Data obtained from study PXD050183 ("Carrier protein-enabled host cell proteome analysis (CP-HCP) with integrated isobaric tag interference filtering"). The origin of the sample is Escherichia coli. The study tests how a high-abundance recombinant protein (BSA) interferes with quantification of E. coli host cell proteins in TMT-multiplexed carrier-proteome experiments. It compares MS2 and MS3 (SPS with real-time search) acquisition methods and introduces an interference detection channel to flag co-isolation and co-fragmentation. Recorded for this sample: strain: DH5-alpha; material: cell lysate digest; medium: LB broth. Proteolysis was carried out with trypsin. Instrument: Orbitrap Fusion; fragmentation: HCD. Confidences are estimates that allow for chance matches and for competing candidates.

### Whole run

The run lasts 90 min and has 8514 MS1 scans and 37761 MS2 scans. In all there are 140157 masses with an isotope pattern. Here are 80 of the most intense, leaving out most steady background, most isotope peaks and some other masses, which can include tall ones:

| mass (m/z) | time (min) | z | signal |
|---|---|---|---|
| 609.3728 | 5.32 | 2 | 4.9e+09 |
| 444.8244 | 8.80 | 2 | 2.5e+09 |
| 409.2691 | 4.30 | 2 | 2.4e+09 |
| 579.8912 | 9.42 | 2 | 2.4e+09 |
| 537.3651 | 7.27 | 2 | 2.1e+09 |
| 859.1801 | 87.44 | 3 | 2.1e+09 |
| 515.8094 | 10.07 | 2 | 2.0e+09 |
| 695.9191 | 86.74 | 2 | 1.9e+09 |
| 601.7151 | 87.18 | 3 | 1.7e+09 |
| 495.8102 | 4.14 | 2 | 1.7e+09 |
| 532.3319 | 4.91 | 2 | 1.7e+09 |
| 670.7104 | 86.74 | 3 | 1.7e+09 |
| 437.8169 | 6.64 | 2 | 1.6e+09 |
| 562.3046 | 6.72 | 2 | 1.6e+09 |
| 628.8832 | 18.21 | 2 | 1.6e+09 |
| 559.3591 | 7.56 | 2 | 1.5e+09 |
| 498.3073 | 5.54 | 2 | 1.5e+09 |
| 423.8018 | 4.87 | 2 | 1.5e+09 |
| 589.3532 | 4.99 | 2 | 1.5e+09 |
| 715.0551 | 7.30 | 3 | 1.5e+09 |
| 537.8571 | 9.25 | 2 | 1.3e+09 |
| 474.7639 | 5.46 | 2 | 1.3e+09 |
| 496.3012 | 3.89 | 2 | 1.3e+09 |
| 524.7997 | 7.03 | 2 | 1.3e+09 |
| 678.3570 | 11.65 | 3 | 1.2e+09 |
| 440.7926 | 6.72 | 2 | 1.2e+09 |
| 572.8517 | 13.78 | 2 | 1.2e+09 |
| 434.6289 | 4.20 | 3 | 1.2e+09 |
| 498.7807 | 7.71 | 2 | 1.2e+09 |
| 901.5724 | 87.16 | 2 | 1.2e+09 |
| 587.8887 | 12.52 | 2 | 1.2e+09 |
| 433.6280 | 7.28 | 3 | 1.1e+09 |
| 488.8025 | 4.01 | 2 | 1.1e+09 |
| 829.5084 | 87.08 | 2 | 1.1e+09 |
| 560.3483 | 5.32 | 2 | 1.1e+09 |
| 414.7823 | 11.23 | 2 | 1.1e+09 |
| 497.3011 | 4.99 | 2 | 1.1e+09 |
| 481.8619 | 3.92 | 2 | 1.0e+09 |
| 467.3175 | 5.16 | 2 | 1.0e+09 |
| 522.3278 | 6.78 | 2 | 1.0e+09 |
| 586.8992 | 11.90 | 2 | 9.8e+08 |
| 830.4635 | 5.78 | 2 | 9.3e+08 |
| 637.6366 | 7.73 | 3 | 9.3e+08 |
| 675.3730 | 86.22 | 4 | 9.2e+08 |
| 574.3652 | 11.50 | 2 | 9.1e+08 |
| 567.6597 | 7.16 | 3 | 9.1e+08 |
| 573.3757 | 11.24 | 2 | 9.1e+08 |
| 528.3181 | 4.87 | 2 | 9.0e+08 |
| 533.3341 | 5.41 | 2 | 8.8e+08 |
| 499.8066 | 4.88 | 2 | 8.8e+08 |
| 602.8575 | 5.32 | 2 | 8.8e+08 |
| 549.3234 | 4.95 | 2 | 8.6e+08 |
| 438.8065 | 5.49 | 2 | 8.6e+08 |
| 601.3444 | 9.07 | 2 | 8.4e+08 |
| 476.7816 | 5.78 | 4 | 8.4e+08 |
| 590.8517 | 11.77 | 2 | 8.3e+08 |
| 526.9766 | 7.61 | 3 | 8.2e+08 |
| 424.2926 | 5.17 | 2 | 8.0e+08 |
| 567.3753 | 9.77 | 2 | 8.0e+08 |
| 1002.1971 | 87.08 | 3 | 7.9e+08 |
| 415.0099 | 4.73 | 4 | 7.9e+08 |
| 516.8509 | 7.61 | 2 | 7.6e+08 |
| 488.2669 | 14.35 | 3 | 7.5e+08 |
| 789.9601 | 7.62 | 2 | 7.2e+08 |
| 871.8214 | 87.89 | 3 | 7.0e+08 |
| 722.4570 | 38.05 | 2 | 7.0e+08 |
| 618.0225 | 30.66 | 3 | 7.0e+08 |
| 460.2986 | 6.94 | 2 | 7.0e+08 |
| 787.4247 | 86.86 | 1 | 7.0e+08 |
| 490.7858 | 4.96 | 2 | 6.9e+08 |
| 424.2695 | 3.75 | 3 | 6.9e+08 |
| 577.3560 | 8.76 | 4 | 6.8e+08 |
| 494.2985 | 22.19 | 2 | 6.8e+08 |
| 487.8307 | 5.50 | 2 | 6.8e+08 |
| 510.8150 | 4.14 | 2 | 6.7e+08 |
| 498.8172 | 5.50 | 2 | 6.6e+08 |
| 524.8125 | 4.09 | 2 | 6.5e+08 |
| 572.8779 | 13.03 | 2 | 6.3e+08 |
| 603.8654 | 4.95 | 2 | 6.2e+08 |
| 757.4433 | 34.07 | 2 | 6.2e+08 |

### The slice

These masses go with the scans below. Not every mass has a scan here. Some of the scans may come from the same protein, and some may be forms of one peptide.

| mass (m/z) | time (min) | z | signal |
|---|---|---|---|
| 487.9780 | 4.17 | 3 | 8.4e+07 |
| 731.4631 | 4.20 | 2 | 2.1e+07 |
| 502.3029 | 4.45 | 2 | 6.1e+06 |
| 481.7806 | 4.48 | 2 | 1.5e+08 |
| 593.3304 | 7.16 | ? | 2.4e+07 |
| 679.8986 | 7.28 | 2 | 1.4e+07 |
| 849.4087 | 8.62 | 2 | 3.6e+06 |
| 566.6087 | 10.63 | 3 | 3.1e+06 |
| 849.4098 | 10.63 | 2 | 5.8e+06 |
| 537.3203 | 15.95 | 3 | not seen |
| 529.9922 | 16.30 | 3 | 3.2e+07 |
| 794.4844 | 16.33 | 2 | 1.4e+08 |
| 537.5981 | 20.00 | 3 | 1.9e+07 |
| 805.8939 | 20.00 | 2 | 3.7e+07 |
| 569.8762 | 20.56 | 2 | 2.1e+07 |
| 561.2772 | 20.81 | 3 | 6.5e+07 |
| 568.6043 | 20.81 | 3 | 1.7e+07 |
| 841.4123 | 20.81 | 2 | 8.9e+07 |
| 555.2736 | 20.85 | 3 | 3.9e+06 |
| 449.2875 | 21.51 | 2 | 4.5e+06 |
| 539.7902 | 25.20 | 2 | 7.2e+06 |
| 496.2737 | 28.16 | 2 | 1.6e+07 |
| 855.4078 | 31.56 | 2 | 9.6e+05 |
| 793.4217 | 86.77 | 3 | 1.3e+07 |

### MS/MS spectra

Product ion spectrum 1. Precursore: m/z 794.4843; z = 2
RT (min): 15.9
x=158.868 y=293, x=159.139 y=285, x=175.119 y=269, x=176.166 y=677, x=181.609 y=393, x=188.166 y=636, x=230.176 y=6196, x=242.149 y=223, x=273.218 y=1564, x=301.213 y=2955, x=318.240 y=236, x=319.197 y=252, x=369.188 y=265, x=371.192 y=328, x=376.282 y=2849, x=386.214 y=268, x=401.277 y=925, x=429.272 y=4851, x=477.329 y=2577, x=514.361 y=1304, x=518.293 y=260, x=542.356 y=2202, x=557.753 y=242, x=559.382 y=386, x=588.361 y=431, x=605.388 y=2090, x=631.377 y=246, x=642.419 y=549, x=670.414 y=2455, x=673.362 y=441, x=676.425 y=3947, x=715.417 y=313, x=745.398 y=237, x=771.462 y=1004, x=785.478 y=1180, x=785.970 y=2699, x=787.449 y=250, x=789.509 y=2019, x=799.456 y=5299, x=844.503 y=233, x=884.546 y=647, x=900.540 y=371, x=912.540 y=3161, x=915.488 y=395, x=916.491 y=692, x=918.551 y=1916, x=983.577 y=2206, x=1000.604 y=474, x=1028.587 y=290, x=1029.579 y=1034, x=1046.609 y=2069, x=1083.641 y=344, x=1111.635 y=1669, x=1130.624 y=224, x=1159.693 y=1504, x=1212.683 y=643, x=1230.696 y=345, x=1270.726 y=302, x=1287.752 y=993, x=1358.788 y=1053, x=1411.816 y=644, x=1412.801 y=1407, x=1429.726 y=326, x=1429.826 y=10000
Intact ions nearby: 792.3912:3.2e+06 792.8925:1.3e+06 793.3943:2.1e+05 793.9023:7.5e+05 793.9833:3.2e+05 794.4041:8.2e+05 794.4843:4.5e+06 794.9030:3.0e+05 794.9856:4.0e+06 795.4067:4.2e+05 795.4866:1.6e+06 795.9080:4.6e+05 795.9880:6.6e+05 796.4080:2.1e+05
Interpretation: [+229.1629]-AQLQEIAQTK[+229.1629] (0.99)
Marked peaks: b5 at 799.456; b2 at 429.272; y4 at 676.425; b6 at 912.540; b1 at 301.213; y1 at 376.282; precursor-NH3++ at 785.970; y2 at 477.329; b4 at 670.414; b7 at 983.577; b3 at 542.356; y3 at 605.388; y7 at 1046.609; y5 at 789.509; y6 at 918.551; b8 at 1111.635; a1 at 273.218; y8 at 1159.693; a3 at 514.361; precursor-H2O++ at 785.478; y7-NH3 at 1029.579; a5 at 771.462; y9 at 1287.752; a2 at 401.277; a6 at 884.546; b9 at 1212.683; a4 at 642.419; y3-NH3 at 588.361; y6-H2O at 900.540; a8 at 1083.641; int. LQE at 371.192; y9-NH3 at 1270.726; y7-H2O at 1028.587; int. QL at 242.149

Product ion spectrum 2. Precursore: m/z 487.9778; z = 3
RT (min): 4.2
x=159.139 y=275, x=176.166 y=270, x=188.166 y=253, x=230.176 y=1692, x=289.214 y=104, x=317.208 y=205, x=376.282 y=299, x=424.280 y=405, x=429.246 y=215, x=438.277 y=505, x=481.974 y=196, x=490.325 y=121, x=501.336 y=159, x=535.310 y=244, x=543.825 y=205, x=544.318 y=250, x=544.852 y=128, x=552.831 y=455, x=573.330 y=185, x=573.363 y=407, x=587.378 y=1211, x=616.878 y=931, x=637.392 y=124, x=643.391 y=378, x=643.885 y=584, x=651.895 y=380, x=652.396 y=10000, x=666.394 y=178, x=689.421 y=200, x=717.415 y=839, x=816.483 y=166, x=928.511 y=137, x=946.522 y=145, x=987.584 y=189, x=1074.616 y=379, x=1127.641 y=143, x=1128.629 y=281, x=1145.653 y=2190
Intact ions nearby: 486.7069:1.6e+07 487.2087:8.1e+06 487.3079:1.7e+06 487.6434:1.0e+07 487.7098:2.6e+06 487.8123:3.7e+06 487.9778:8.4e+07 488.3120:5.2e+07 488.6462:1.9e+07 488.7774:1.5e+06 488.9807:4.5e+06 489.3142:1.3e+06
Interpretation: [+229.1629]-SGSGK[+229.1629]PNK[+229.1629] (0.90)
Marked peaks: y3 at 587.378; b5++ at 438.277; y7++ at 573.363; y1 at 376.282; b7-NH3++ at 535.310; b7++ at 543.825; b1 at 317.208; precursor-H2O+++ at 481.974; y5++ at 501.336; y6++ at 544.852; y2 at 490.325; a1 at 289.214

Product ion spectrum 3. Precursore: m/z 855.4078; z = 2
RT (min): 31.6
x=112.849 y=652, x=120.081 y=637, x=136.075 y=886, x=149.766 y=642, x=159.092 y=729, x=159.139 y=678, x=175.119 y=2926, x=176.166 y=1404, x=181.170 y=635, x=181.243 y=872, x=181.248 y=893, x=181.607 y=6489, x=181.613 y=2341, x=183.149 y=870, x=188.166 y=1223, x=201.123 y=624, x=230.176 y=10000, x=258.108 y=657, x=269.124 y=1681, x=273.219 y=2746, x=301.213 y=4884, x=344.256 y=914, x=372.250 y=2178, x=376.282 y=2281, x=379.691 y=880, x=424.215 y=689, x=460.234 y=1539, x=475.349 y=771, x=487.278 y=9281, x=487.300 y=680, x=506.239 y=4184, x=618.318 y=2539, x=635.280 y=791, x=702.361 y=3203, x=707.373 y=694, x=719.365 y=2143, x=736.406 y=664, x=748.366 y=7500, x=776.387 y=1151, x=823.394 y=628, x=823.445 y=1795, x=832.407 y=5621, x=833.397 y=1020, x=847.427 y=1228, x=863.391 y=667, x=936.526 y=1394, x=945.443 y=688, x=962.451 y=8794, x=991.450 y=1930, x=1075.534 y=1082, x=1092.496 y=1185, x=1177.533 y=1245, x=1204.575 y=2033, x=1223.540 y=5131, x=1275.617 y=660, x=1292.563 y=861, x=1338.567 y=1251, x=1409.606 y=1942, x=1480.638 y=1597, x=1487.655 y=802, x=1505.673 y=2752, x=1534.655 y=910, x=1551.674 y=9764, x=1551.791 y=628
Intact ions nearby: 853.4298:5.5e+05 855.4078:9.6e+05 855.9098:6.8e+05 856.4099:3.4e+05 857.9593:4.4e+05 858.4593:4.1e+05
Interpretation: [+229.1629]-AADMTGADIEAMT[+27.9949]R (0.85)
Marked peaks: b3 at 487.278; b8 at 962.451; y6 at 748.366; y11 at 1223.540; b1 at 301.213; y4 at 506.239; y1 at 175.119; b4 at 618.318; b2 at 372.250; b5 at 719.365; b10 at 1204.575; y13 at 1409.606; y9 at 991.450; y12 at 1338.567; b7 at 847.427; y10 at 1092.496; b6 at 776.387; b9 at 1075.534; a2 at 344.256; y5 at 635.280; y7 at 863.391; b11 at 1275.617

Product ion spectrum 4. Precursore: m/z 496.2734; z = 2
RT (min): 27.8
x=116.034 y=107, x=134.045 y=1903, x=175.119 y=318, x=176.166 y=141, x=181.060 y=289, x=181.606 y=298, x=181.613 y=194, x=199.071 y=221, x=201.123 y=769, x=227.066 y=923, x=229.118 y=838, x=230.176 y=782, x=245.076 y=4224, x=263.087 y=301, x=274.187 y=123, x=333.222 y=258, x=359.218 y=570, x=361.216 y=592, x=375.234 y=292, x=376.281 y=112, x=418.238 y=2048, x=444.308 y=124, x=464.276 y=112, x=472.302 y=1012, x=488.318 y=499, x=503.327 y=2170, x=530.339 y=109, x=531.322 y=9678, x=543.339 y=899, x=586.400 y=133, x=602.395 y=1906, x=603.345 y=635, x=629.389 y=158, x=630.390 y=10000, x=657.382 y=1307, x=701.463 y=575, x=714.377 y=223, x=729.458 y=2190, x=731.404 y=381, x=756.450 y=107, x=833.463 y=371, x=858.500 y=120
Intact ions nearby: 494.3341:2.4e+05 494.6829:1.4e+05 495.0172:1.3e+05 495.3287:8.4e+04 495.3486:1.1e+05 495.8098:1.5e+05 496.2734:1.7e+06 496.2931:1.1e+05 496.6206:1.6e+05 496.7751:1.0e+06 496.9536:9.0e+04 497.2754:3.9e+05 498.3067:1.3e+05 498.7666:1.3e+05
Interpretation: [+229.1629]-MGLVVED (0.98)
Marked peaks: b4 at 630.390; b3 at 531.322; y2-H2O at 245.076; b5 at 729.458; a3 at 503.327; b2 at 418.238; a4 at 602.395; y1 at 134.045; int. VE at 229.118; int. VE-CO at 201.123; b1 at 361.216; a5 at 701.463; y2 at 263.087; a1 at 333.222; b6 at 858.500; y1-H2O at 116.034

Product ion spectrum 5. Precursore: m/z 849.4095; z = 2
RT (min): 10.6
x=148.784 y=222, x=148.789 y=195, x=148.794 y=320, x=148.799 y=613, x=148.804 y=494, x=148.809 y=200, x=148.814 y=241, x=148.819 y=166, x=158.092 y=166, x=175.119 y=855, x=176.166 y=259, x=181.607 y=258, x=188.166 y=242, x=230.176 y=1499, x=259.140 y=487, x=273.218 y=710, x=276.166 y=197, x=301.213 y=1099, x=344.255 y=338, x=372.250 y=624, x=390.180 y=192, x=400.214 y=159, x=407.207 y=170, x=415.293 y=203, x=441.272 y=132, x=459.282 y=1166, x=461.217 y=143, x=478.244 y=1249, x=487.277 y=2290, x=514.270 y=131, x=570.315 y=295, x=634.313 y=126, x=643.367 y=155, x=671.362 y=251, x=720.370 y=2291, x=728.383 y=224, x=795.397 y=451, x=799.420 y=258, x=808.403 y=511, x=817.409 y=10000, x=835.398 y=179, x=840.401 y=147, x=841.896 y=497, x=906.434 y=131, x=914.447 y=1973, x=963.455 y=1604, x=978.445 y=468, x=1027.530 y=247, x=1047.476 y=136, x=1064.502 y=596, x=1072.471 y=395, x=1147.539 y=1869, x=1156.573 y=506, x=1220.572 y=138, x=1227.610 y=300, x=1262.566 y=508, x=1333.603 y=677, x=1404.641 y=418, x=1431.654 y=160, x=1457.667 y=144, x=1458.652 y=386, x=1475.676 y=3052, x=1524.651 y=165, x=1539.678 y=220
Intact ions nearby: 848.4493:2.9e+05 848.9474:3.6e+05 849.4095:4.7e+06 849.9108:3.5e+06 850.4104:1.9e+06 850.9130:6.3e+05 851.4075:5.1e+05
Interpretation: [+229.1629]-AADM[+15.9949]TGADIEAMTR (0.99)
Marked peaks: precursor-CH4SO++ at 817.409; y6 at 720.370; b8-CH4SO at 914.447; y11-CH4SO at 1147.539; y9 at 963.455; y4 at 478.244; y1 at 175.119; y13-CH4SO at 1333.603; y10 at 1064.502; y12-CH4SO at 1262.566; b10-CH4SO at 1156.573; y2-NH3 at 259.140; b8 at 978.445; b12-H2O at 1404.641; b11-CH4SO at 1227.610; b7-CH4SO at 799.420; b9-CH4SO at 1027.530; y2 at 276.166; y3-NH3 at 390.180; y7 at 835.398; y3 at 407.207; y1-NH3 at 158.092; precursor-H2O++ at 840.401; y4-NH3 at 461.217; b10 at 1220.572; y10-NH3 at 1047.476; y8 at 906.434

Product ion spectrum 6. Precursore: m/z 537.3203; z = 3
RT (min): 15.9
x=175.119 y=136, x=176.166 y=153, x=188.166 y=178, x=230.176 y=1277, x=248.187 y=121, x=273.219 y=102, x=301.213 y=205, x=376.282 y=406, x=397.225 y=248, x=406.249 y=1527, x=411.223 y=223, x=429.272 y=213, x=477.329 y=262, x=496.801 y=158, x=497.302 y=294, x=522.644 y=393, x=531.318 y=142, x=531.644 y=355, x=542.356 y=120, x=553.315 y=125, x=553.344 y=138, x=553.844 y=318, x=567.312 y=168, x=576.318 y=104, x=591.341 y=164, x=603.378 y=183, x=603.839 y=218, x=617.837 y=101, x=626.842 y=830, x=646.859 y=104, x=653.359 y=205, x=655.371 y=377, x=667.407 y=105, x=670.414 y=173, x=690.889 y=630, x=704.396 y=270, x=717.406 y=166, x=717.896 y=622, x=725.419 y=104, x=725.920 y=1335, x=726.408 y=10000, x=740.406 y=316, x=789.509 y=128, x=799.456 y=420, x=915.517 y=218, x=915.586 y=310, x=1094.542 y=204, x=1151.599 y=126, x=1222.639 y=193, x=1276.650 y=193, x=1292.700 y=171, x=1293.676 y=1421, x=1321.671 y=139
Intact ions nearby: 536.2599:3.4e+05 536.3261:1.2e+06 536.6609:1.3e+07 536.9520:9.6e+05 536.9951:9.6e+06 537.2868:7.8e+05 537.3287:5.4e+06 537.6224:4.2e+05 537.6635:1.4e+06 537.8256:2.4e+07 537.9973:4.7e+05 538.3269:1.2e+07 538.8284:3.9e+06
Interpretation: [+229.1629]-AQLQEIAQTK[+229.1629] with a sodium ion in place of a proton (+21.982 Da); the site is not settled (0.40)
Marked peaks: y1 at 376.282; y9++ at 655.371; precursor-NH3+++ at 531.644; y2 at 477.329; b2 at 429.272; b1 at 301.213; b4 at 670.414; y9-NH3 at 1292.700; y8++ at 591.341; precursor-H2O+++ at 531.318; y5 at 789.509; b3 at 542.356; y9-NH3++ at 646.859; a1 at 273.219

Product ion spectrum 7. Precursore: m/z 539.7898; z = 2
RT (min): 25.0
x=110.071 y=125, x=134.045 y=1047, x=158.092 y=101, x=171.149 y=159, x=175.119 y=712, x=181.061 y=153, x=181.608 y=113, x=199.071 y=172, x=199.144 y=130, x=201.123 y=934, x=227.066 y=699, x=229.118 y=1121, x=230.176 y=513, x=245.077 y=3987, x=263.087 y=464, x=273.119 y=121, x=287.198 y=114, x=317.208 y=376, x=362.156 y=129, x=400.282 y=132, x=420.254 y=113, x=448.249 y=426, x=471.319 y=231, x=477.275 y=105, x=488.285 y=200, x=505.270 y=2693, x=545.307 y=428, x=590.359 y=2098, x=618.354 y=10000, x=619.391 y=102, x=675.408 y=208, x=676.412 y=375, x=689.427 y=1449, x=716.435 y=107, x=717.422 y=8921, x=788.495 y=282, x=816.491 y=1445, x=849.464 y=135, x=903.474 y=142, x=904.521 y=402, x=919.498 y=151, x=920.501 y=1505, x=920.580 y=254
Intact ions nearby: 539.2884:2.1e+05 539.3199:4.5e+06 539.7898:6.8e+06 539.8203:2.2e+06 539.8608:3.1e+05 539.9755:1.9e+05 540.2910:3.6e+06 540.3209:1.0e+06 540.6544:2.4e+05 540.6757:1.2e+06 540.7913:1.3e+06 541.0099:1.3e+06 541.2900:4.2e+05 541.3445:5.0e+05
Relative to scan 4, this peptide measures about 87.03 Da heavier. Recurring here: that scan's y1 and y2. Moved by the same mass: scan 4's b1 to 448.249 (b2 here), b2 to 505.270 (b3 here), b3 to 618.354 (b4 here), b4 to 717.422 (b5 here), b5 to 816.491 (b6 here).
Interpretation: [+229.1629]-SMGLVVED (0.99)
Marked peaks: b4 at 618.354; b5 at 717.422; y2-H2O at 245.077; b3 at 505.270; a4 at 590.359; a5 at 689.427; b6 at 816.491; int. VE at 229.118; y1 at 134.045; int. VE-CO at 201.123; y2 at 263.087; b2 at 448.249; b1 at 317.208; a6 at 788.495; int. VV-CO at 171.149; int. VV at 199.144; y3 at 362.156; a2 at 420.254; a3 at 477.275

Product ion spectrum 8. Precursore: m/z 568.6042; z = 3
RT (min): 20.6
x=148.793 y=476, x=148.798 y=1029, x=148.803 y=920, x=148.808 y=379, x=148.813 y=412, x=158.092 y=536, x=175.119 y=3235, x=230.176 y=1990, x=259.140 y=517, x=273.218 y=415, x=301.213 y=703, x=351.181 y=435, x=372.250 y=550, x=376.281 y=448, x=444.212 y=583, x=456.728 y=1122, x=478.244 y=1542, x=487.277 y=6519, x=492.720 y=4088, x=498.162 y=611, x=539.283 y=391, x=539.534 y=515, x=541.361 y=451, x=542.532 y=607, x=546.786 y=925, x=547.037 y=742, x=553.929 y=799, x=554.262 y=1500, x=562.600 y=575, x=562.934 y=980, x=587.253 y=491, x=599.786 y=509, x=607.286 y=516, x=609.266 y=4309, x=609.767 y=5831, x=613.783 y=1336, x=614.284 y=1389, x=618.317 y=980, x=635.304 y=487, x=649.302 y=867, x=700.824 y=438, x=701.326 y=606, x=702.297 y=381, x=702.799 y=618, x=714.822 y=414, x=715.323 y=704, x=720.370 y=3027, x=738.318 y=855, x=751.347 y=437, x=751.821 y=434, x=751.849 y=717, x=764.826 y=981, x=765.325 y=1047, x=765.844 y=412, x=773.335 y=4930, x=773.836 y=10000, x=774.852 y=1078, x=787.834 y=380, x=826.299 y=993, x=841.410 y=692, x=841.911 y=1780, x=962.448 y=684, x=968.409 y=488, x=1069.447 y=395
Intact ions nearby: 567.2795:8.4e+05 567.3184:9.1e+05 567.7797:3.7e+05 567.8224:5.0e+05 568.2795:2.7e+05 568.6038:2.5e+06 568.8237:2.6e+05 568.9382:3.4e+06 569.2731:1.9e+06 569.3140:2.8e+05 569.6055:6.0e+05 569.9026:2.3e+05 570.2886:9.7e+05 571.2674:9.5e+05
Relative to scan 5, this peptide measures about 5.99 Da heavier. Shared peaks include that scan's y1, y4 and y6.
Interpretation: [+229.1629]-AADMTGADIEAMTR with a sodium ion in place of a proton (+21.982 Da) (unlocalised) (0.90)
Marked peaks: y11++ M+1 at 609.767; y11++ at 609.266; y1 at 175.119; y6 at 720.370; y4 at 478.244; precursor-H2O+++ M+1 at 562.934; b4 at 618.317; y13++ M+1 at 702.799; precursor-H2O+++ at 562.600; y1-NH3 at 158.092; y2-NH3 at 259.140; y5 at 607.286; y9-NH3 at 968.409; y13++ at 702.297

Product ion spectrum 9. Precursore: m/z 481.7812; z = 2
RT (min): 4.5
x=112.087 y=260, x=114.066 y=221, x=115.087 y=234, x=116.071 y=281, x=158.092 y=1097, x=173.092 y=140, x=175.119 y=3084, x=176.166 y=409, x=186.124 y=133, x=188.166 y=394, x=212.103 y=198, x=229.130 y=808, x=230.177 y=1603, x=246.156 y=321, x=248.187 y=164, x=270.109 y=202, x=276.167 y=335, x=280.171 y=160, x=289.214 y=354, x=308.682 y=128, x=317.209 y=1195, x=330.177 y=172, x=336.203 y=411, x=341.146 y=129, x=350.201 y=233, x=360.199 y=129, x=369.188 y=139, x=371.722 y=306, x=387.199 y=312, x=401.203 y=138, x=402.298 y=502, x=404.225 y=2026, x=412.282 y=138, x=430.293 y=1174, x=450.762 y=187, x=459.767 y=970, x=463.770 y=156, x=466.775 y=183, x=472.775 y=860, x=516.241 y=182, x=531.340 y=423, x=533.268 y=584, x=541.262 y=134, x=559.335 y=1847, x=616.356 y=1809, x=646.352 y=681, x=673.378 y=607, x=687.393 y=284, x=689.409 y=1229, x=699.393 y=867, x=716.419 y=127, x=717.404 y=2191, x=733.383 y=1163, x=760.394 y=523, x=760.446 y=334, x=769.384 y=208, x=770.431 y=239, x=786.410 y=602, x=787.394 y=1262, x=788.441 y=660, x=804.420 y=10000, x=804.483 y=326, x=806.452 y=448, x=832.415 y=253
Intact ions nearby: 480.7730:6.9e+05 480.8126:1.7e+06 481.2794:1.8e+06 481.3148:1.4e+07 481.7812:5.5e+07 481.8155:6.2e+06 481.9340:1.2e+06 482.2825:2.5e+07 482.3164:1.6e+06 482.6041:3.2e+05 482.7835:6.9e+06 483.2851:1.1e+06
Interpretation: [+229.1629]-SIEGTAR (0.95)
Marked peaks: y1 at 175.119; b5 at 717.404; y4 at 404.225; b3 at 559.335; b4 at 616.356; a5 at 689.409; b2 at 430.293; y1-NH3 at 158.092; b5-H2O at 699.393; precursor-H2O++ at 472.775; y2-NH3 at 229.130; y6 at 646.352; b6 at 788.441; y5 at 533.268; a2 at 402.298; a3 at 531.340; a6 at 760.446; y2 at 246.156; y4-NH3 at 387.199; R-NH3 immonium at 112.087; b6-H2O at 770.431; y5-NH3 at 516.241; y3-NH3 at 330.177; int. TA at 173.092; int. IEGT at 401.203; b2-H2O at 412.282

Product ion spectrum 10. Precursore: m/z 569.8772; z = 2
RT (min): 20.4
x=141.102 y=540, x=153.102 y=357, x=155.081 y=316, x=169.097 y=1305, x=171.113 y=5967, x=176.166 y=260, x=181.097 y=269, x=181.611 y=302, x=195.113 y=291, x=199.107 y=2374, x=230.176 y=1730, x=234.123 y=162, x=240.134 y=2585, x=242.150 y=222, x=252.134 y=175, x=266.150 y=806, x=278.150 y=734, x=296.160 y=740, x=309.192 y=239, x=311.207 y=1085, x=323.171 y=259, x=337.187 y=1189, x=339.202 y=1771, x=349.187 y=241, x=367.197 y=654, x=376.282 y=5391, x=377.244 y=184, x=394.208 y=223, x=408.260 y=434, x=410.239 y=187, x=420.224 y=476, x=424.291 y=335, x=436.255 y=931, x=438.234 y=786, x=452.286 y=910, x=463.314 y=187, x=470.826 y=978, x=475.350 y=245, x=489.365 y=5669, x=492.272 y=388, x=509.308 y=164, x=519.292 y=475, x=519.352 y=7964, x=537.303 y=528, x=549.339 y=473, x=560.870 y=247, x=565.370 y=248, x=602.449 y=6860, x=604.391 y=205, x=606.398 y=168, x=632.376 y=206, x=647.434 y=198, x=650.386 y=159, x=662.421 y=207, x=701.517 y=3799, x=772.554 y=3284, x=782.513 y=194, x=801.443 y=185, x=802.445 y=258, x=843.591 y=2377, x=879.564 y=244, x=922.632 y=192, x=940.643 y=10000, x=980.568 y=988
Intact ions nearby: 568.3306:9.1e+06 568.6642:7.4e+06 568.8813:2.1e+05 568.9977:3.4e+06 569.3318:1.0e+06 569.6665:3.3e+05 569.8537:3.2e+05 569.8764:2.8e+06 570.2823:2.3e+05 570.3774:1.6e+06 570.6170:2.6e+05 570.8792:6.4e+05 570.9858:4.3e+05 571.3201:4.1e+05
Interpretation: TPPAAVLLK[+229.1629] (0.99)
Marked peaks: y7 at 940.643; y8++ at 519.352; y3 at 602.449; a2 at 171.113; y2 at 489.365; y1 at 376.282; y4 at 701.517; y5 at 772.554; int. PAA at 240.134; y6 at 843.591; b2 at 199.107; a4 at 339.202; int. PA at 169.097; int. PPAA at 337.187; y7++ at 470.826; int. PPAAV at 436.255; int. PAAVL at 452.286; int. PPA at 266.150; b5 at 438.234; b3 at 296.160; b3-H2O at 278.150; b4 at 367.197; int. PA-CO at 141.102; b6 at 537.303; b5-H2O at 420.224; b6-H2O at 519.292; int. PPAAVL at 549.339; int. PP at 195.113; b2-H2O at 181.097; int. PAAVLL at 565.370; precursor-H2O++ at 560.870; b4-H2O at 349.187; int. AAV at 242.150; b7-H2O at 632.376; a5 at 410.239; a6 at 509.308; b7 at 650.386

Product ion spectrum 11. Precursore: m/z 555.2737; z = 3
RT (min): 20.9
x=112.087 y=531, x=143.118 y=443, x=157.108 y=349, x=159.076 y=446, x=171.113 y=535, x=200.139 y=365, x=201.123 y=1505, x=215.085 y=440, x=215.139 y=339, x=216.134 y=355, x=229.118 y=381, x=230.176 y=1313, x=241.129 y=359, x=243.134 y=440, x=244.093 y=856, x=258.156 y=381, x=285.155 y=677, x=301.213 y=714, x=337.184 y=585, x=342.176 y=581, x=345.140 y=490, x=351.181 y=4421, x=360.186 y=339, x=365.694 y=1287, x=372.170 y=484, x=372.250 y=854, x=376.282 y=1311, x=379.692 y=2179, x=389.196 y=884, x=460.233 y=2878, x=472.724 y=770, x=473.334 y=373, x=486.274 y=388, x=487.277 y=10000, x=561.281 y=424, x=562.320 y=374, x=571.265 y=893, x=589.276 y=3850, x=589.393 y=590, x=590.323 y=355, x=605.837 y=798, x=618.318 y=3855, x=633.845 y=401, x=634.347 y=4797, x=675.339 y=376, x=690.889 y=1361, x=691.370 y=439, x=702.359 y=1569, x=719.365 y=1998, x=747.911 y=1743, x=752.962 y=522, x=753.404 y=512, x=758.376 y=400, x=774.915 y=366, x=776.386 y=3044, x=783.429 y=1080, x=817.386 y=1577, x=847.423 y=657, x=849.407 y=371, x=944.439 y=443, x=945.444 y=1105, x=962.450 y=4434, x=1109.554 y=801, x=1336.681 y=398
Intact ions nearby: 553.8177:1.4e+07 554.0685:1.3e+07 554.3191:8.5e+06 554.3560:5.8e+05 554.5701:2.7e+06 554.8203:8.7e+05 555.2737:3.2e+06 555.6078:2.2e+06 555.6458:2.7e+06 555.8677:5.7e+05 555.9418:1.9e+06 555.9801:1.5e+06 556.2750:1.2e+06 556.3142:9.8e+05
Against scan 3, the neutral mass is about 46.00 Da lighter. Shared peaks include scan 3's b2, b3, b4, b5, b6, b7 and b8. Shifted by that mass: scan 3's y4 to 460.233, y5 to 589.276, y6 to 702.359, y7 to 817.386, y9 to 945.444.
Interpretation: [+229.1629]-AADMTGADIEAMT[-18.0106]R (0.80)
Marked peaks: b3 at 487.277; b8 at 962.450; b4 at 618.318; y5 at 589.276; b6 at 776.386; y4 at 460.233; b5 at 719.365; y7 at 817.386; y6 at 702.359; int. DI-CO at 201.123; y9 at 945.444; y5-H2O at 571.265; y3 at 389.196; int. GAD at 244.093; b2 at 372.250; b7 at 847.423; R-NH3 immonium at 112.087; int. TGAD at 345.140; y3-NH3 at 372.170; int. TG at 159.076; b8-H2O at 944.439; int. MT[-18.0106] at 215.085; int. IE at 243.134; a5 at 691.370; b6-H2O at 758.376; int. DI at 229.118; y2 at 258.156; y2-NH3 at 241.129; a4 at 590.323; y1-H2O at 157.108; int. IE-CO at 215.139

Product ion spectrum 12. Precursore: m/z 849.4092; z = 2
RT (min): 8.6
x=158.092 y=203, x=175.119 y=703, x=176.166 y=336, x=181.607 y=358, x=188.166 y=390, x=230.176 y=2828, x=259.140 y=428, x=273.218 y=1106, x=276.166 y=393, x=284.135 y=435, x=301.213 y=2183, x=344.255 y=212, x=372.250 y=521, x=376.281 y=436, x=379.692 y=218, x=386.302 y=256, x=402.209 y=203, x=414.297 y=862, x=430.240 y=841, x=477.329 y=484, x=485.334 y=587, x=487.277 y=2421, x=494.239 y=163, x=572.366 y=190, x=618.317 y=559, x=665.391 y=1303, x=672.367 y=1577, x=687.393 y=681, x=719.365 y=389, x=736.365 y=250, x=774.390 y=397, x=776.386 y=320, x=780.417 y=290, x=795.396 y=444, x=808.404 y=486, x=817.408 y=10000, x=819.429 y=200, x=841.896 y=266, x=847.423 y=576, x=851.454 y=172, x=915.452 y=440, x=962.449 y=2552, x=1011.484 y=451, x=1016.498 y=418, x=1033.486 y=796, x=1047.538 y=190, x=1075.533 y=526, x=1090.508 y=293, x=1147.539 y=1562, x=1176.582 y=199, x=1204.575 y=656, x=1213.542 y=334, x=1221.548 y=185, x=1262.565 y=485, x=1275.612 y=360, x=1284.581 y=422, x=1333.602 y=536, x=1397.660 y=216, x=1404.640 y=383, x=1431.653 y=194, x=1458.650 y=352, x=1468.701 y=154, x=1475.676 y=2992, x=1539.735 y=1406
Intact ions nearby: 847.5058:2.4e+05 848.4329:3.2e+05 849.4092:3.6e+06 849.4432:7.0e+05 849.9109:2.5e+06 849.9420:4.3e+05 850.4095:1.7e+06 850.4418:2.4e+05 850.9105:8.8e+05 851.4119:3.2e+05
Against scan 3, the neutral mass is about 12.00 Da lighter. The peaks in common include scan 3's b5, b6, b7, b8, b9, b10, b11 and y1. Shifted by that mass: scan 3's y4 to 494.239, y6 to 736.365.
Interpretation: [+229.1629]-AADMTGADIEAM[+15.9949]TR (0.99)
Marked peaks: precursor-CH4SO++ at 817.408; b8 at 962.449; b3 at 487.277; b1 at 301.213; y6-CH4SO at 672.367; y11-CH4SO at 1147.539; y4-CH4SO at 430.240; y1 at 175.119; b10 at 1204.575; b7 at 847.423; b4 at 618.317; b9 at 1075.533; b2 at 372.250; y12-CH4SO at 1262.565; y9-CH4SO at 915.452; y2-NH3 at 259.140; y10-CH4SO at 1016.498; y2 at 276.166; b5 at 719.365; b12-H2O at 1404.640; b11 at 1275.612; b6 at 776.386; y6 at 736.365; a2 at 344.255; y1-NH3 at 158.092; a7 at 819.429; a10 at 1176.582; a9 at 1047.538; y4 at 494.239
Probably mixed in: [+229.1629]-AIASDC[+57.0215]ADGMTK[+229.1629], 2+, precursor 849.44. Ions: y2 at 477.329; b3 at 485.334; b4 at 572.366; y4 at 665.391; b5 at 687.393; y5 at 780.417; y6 at 851.454; y7 at 1011.484; b8 at 1033.486; b9 at 1090.508; y9 at 1213.542; b10 at 1221.548; y10 at 1284.581; y11 at 1397.660

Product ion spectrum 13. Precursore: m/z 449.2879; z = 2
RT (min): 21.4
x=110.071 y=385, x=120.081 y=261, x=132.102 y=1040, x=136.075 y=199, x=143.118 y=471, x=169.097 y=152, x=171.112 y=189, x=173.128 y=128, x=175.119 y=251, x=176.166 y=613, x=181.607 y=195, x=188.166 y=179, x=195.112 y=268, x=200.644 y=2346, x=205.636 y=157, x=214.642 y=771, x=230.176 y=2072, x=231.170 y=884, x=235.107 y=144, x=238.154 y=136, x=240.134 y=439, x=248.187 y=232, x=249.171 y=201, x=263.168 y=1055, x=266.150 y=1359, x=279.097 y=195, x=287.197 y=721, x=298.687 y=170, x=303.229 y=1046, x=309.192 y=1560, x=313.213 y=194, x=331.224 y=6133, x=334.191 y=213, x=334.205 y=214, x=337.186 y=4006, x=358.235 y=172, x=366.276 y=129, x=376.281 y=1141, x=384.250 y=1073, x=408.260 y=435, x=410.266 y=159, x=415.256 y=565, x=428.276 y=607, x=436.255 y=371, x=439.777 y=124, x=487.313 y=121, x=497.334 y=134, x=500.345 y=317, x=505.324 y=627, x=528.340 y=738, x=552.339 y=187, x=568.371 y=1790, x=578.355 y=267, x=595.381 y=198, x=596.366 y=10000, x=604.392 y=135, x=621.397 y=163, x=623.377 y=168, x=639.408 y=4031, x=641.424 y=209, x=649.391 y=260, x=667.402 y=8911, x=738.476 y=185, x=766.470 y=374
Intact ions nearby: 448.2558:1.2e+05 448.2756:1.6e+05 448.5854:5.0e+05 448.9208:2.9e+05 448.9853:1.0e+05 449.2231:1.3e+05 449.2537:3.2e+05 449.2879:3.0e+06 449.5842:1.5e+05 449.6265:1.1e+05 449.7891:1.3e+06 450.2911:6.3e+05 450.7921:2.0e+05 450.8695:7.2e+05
Interpretation: [+229.1629]-TPPAAVL (0.95)
Marked peaks: b4 at 596.366; b5 at 667.402; b1 at 331.224; a5 at 639.408; int. PPAA at 337.186; a4 at 568.371; int. PPA at 266.150; a1 at 303.229; y1 at 132.102; y2 at 231.170; b2 at 428.276; int. AV-CO at 143.118; int. PAA at 240.134; b6 at 766.470; int. PP at 195.112; b4-H2O at 578.355; b5-H2O at 649.391; int. AV at 171.112; a6 at 738.476; b2-H2O at 410.266; int. PA at 169.097; a3 at 497.334

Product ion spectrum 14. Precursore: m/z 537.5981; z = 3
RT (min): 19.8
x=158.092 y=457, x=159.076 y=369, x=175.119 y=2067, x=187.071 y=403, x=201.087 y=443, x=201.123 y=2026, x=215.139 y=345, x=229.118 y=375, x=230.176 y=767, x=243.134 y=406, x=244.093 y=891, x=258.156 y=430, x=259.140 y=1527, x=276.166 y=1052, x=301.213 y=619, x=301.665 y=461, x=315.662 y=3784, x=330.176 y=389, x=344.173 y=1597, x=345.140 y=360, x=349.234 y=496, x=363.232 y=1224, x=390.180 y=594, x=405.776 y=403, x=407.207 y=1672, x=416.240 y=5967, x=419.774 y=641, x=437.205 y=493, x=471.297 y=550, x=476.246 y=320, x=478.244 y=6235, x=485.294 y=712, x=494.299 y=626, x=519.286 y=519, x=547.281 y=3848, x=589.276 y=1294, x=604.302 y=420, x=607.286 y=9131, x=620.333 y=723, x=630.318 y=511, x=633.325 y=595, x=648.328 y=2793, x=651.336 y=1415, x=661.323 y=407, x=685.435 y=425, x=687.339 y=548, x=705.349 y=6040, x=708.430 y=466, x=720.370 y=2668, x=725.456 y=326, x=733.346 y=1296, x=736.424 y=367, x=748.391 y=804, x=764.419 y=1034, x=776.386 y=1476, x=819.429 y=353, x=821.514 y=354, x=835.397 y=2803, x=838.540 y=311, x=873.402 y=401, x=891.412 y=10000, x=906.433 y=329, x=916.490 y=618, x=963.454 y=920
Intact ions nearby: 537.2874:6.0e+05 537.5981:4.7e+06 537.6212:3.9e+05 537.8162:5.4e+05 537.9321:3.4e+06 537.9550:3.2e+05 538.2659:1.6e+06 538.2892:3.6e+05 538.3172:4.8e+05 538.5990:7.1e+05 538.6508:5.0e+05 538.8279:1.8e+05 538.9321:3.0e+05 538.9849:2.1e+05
Compared with scan 12, this peptide measures about 87.03 Da lighter. The peaks in common include scan 12's y1 and y2. Shifted by that mass: that scan's y4 to 407.207 (y3 here).
Interpretation: [+229.1629]-ADMTGADIEAMTR (0.99)
Marked peaks: b7 at 891.412; y5 at 607.286; y4 at 478.244; b5 at 705.349; y7 at 835.397; b4 at 648.328; y6 at 720.370; y1 at 175.119; int. DI-CO at 201.123; y3 at 407.207; y2-NH3 at 259.140; b6 at 776.386; y5-H2O at 589.276; y2 at 276.166; y9 at 963.454; int. GAD at 244.093; y3-NH3 at 390.180; b5-H2O at 687.339; b4-H2O at 630.318; y1-NH3 at 158.092; int. EA at 201.087; y2-H2O at 258.156; int. IE at 243.134; int. AD at 187.071; b7-H2O at 873.402; int. DI at 229.118; int. TG at 159.076; int. TGAD at 345.140; int. IE-CO at 215.139; y8 at 906.433

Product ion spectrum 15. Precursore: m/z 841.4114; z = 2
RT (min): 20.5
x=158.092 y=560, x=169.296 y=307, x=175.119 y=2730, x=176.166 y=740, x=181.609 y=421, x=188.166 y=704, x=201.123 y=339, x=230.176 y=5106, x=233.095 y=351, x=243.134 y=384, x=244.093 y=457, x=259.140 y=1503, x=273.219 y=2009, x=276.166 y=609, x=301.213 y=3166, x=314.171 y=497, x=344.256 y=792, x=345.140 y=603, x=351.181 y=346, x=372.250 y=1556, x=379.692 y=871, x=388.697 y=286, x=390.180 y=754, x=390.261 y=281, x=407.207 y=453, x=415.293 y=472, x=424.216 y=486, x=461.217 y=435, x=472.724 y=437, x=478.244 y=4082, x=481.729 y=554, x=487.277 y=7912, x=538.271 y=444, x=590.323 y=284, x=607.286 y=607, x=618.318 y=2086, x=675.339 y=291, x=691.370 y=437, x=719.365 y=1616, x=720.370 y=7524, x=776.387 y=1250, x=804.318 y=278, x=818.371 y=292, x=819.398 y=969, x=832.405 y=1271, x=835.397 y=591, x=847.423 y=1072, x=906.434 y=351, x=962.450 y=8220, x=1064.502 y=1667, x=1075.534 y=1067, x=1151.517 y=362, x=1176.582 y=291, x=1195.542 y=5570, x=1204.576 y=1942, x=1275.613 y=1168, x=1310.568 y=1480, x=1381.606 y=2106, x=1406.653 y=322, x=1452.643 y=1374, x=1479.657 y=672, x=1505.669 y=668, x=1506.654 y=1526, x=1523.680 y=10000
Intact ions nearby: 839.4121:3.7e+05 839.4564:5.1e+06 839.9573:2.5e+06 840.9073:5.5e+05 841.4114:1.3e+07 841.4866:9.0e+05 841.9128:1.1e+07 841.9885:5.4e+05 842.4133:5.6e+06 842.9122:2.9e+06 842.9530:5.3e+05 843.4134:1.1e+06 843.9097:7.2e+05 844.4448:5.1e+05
Compared with scan 12, the neutral mass is about 16.00 Da lighter. The peaks in common include scan 12's b6, b7, b8, b9, b10, b11, y1 and y2. Shifted by that mass: that scan's y4 to 478.244, y6 to 720.370.
Interpretation: [+229.1629]-AADMTGADIEAMTR (0.99)
Marked peaks: b8 at 962.450; b3 at 487.277; y6 at 720.370; y11 at 1195.542; y4 at 478.244; y1 at 175.119; y13 at 1381.606; b4 at 618.318; b10 at 1204.576; y10 at 1064.502; b5 at 719.365; y2-NH3 at 259.140; y12 at 1310.568; precursor-H2O++ at 832.405; b6 at 776.387; b11 at 1275.613; b7 at 847.423; b9 at 1075.534; y3-NH3 at 390.180; y2 at 276.166; y5 at 607.286; int. TGAD at 345.140; y7 at 835.397; y1-NH3 at 158.092; int. IEA at 314.171; int. GAD at 244.093; y3 at 407.207; y4-NH3 at 461.217; int. IE at 243.134; int. MT at 233.095; y8 at 906.434; b12 at 1406.653; y7-NH3 at 818.371; a10 at 1176.582

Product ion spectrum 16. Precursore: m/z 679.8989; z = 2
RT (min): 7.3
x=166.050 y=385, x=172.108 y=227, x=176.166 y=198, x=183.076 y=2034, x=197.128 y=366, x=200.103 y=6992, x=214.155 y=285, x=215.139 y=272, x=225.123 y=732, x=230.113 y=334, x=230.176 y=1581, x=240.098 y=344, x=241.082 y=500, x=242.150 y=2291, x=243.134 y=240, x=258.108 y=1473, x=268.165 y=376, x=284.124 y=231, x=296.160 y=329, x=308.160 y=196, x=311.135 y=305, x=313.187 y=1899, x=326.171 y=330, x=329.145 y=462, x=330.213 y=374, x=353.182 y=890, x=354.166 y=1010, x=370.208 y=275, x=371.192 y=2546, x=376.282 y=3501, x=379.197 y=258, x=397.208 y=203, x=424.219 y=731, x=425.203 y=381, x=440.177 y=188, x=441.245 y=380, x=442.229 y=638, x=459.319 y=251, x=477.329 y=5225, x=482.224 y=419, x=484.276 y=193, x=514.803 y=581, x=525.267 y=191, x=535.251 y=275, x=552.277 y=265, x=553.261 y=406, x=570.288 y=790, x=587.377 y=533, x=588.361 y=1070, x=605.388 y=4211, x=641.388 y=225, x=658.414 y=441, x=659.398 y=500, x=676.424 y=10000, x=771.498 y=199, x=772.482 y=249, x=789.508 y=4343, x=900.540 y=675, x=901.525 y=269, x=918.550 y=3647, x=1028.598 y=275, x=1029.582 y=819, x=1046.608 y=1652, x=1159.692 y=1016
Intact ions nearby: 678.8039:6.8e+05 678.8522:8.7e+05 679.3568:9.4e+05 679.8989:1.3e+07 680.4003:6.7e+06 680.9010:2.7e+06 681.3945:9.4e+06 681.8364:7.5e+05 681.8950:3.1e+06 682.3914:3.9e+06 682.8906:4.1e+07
Against scan 1, this peptide measures about 229.17 Da lighter. Recurring here: scan 1's y1, y2, y3, y4, y5, y6, y7 and y8. Moved by the same mass: scan 1's b2 to 200.103, b3 to 313.187, b4 to 441.245, b5 to 570.288.
Interpretation: AQLQEIAQTK[+229.1629] (0.99)
Marked peaks: y4 at 676.424; b2 at 200.103; y2 at 477.329; y5 at 789.508; y3 at 605.388; y6 at 918.550; y1 at 376.282; int. LQE at 371.192; int. QL at 242.150; b2-NH3 at 183.076; b3 at 313.187; y7 at 1046.608; int. QE at 258.108; y3-NH3 at 588.361; y8 at 1159.692; int. LQE-H2O at 353.182; y7-NH3 at 1029.582; b5 at 570.288; int. EI-H2O at 225.123; b4-NH3 at 424.219; y6-H2O at 900.540; int. QEIA at 442.229; y7-H2O++ at 514.803; y3-H2O at 587.377; y4-NH3 at 659.398; y4-H2O at 658.414; b5-NH3 at 553.261; b4 at 441.245; int. QE-H2O at 240.098; int. QT at 230.113; b3-NH3 at 296.160; int. QL-CO at 214.155; y7-H2O at 1028.598; int. QLQ at 370.208; int. EI-CO at 215.139; y6-NH3 at 901.525; b5-H2O at 552.277; y2-H2O at 459.319; y5-NH3 at 772.482; int. EI at 243.134; a2 at 172.108; y5-H2O at 771.498; int. LQEI at 484.276

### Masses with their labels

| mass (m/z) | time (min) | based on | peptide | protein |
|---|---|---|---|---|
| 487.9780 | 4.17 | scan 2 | [+229.1629]-SGSGK[+229.1629]PNK[+229.1629] | rplK |
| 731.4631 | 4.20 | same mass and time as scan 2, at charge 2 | [+229.1629]-SGSGK[+229.1629]PNK[+229.1629] | rplK |
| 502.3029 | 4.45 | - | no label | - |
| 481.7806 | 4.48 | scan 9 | [+229.1629]-SIEGTAR | rplK |
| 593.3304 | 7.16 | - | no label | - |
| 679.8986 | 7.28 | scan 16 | AQLQEIAQTK[+229.1629] | rplK |
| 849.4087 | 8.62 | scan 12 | [+229.1629]-AADMTGADIEAM[+15.9949]TR | rplK |
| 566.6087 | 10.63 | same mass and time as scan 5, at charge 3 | [+229.1629]-AADM[+15.9949]TGADIEAMTR | rplK |
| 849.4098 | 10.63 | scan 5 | [+229.1629]-AADM[+15.9949]TGADIEAMTR | rplK |
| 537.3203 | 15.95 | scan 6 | [+229.1629]-AQLQEIAQTK[+229.1629] + a sodium ion in place of a proton (+21.982 Da) (site open) (only a guess) | rplK, if the peptide is right |
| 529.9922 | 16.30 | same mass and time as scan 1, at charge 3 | [+229.1629]-AQLQEIAQTK[+229.1629] | rplK |
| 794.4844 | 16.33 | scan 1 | [+229.1629]-AQLQEIAQTK[+229.1629] | rplK |
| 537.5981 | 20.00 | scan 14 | [+229.1629]-ADMTGADIEAMTR | rplK |
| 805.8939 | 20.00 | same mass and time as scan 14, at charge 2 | [+229.1629]-ADMTGADIEAMTR | rplK |
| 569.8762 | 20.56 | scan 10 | TPPAAVLLK[+229.1629] | rplK |
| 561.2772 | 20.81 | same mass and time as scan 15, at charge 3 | [+229.1629]-AADMTGADIEAMTR | rplK |
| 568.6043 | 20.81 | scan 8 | [+229.1629]-AADMTGADIEAMTR, carrying a sodium ion in place of a proton (+21.982 Da) at an undetermined site | rplK |
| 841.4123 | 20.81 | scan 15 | [+229.1629]-AADMTGADIEAMTR | rplK |
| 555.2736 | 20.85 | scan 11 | [+229.1629]-AADMTGADIEAMT[-18.0106]R (uncertain) | rplK, if the peptide is right |
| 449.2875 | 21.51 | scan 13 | [+229.1629]-TPPAAVL | rplK |
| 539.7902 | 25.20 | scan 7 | [+229.1629]-SMGLVVED | rplK |
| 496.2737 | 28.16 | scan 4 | [+229.1629]-MGLVVED | rplK |
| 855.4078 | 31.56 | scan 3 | [+229.1629]-AADMTGADIEAMT[+27.9949]R | rplK |
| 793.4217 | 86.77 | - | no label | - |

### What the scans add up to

- Scans 1, 2, 3, 4, 5, 7, 8, 9, 10, 12, 13, 14, 15 and 16: 9 peptides of Large ribosomal subunit protein uL11 (rplK, P0A7J9). These scans cover residues 73-81, 88-95 and 104-142 of its 142 residues. Scans 6 and 11 may belong here too.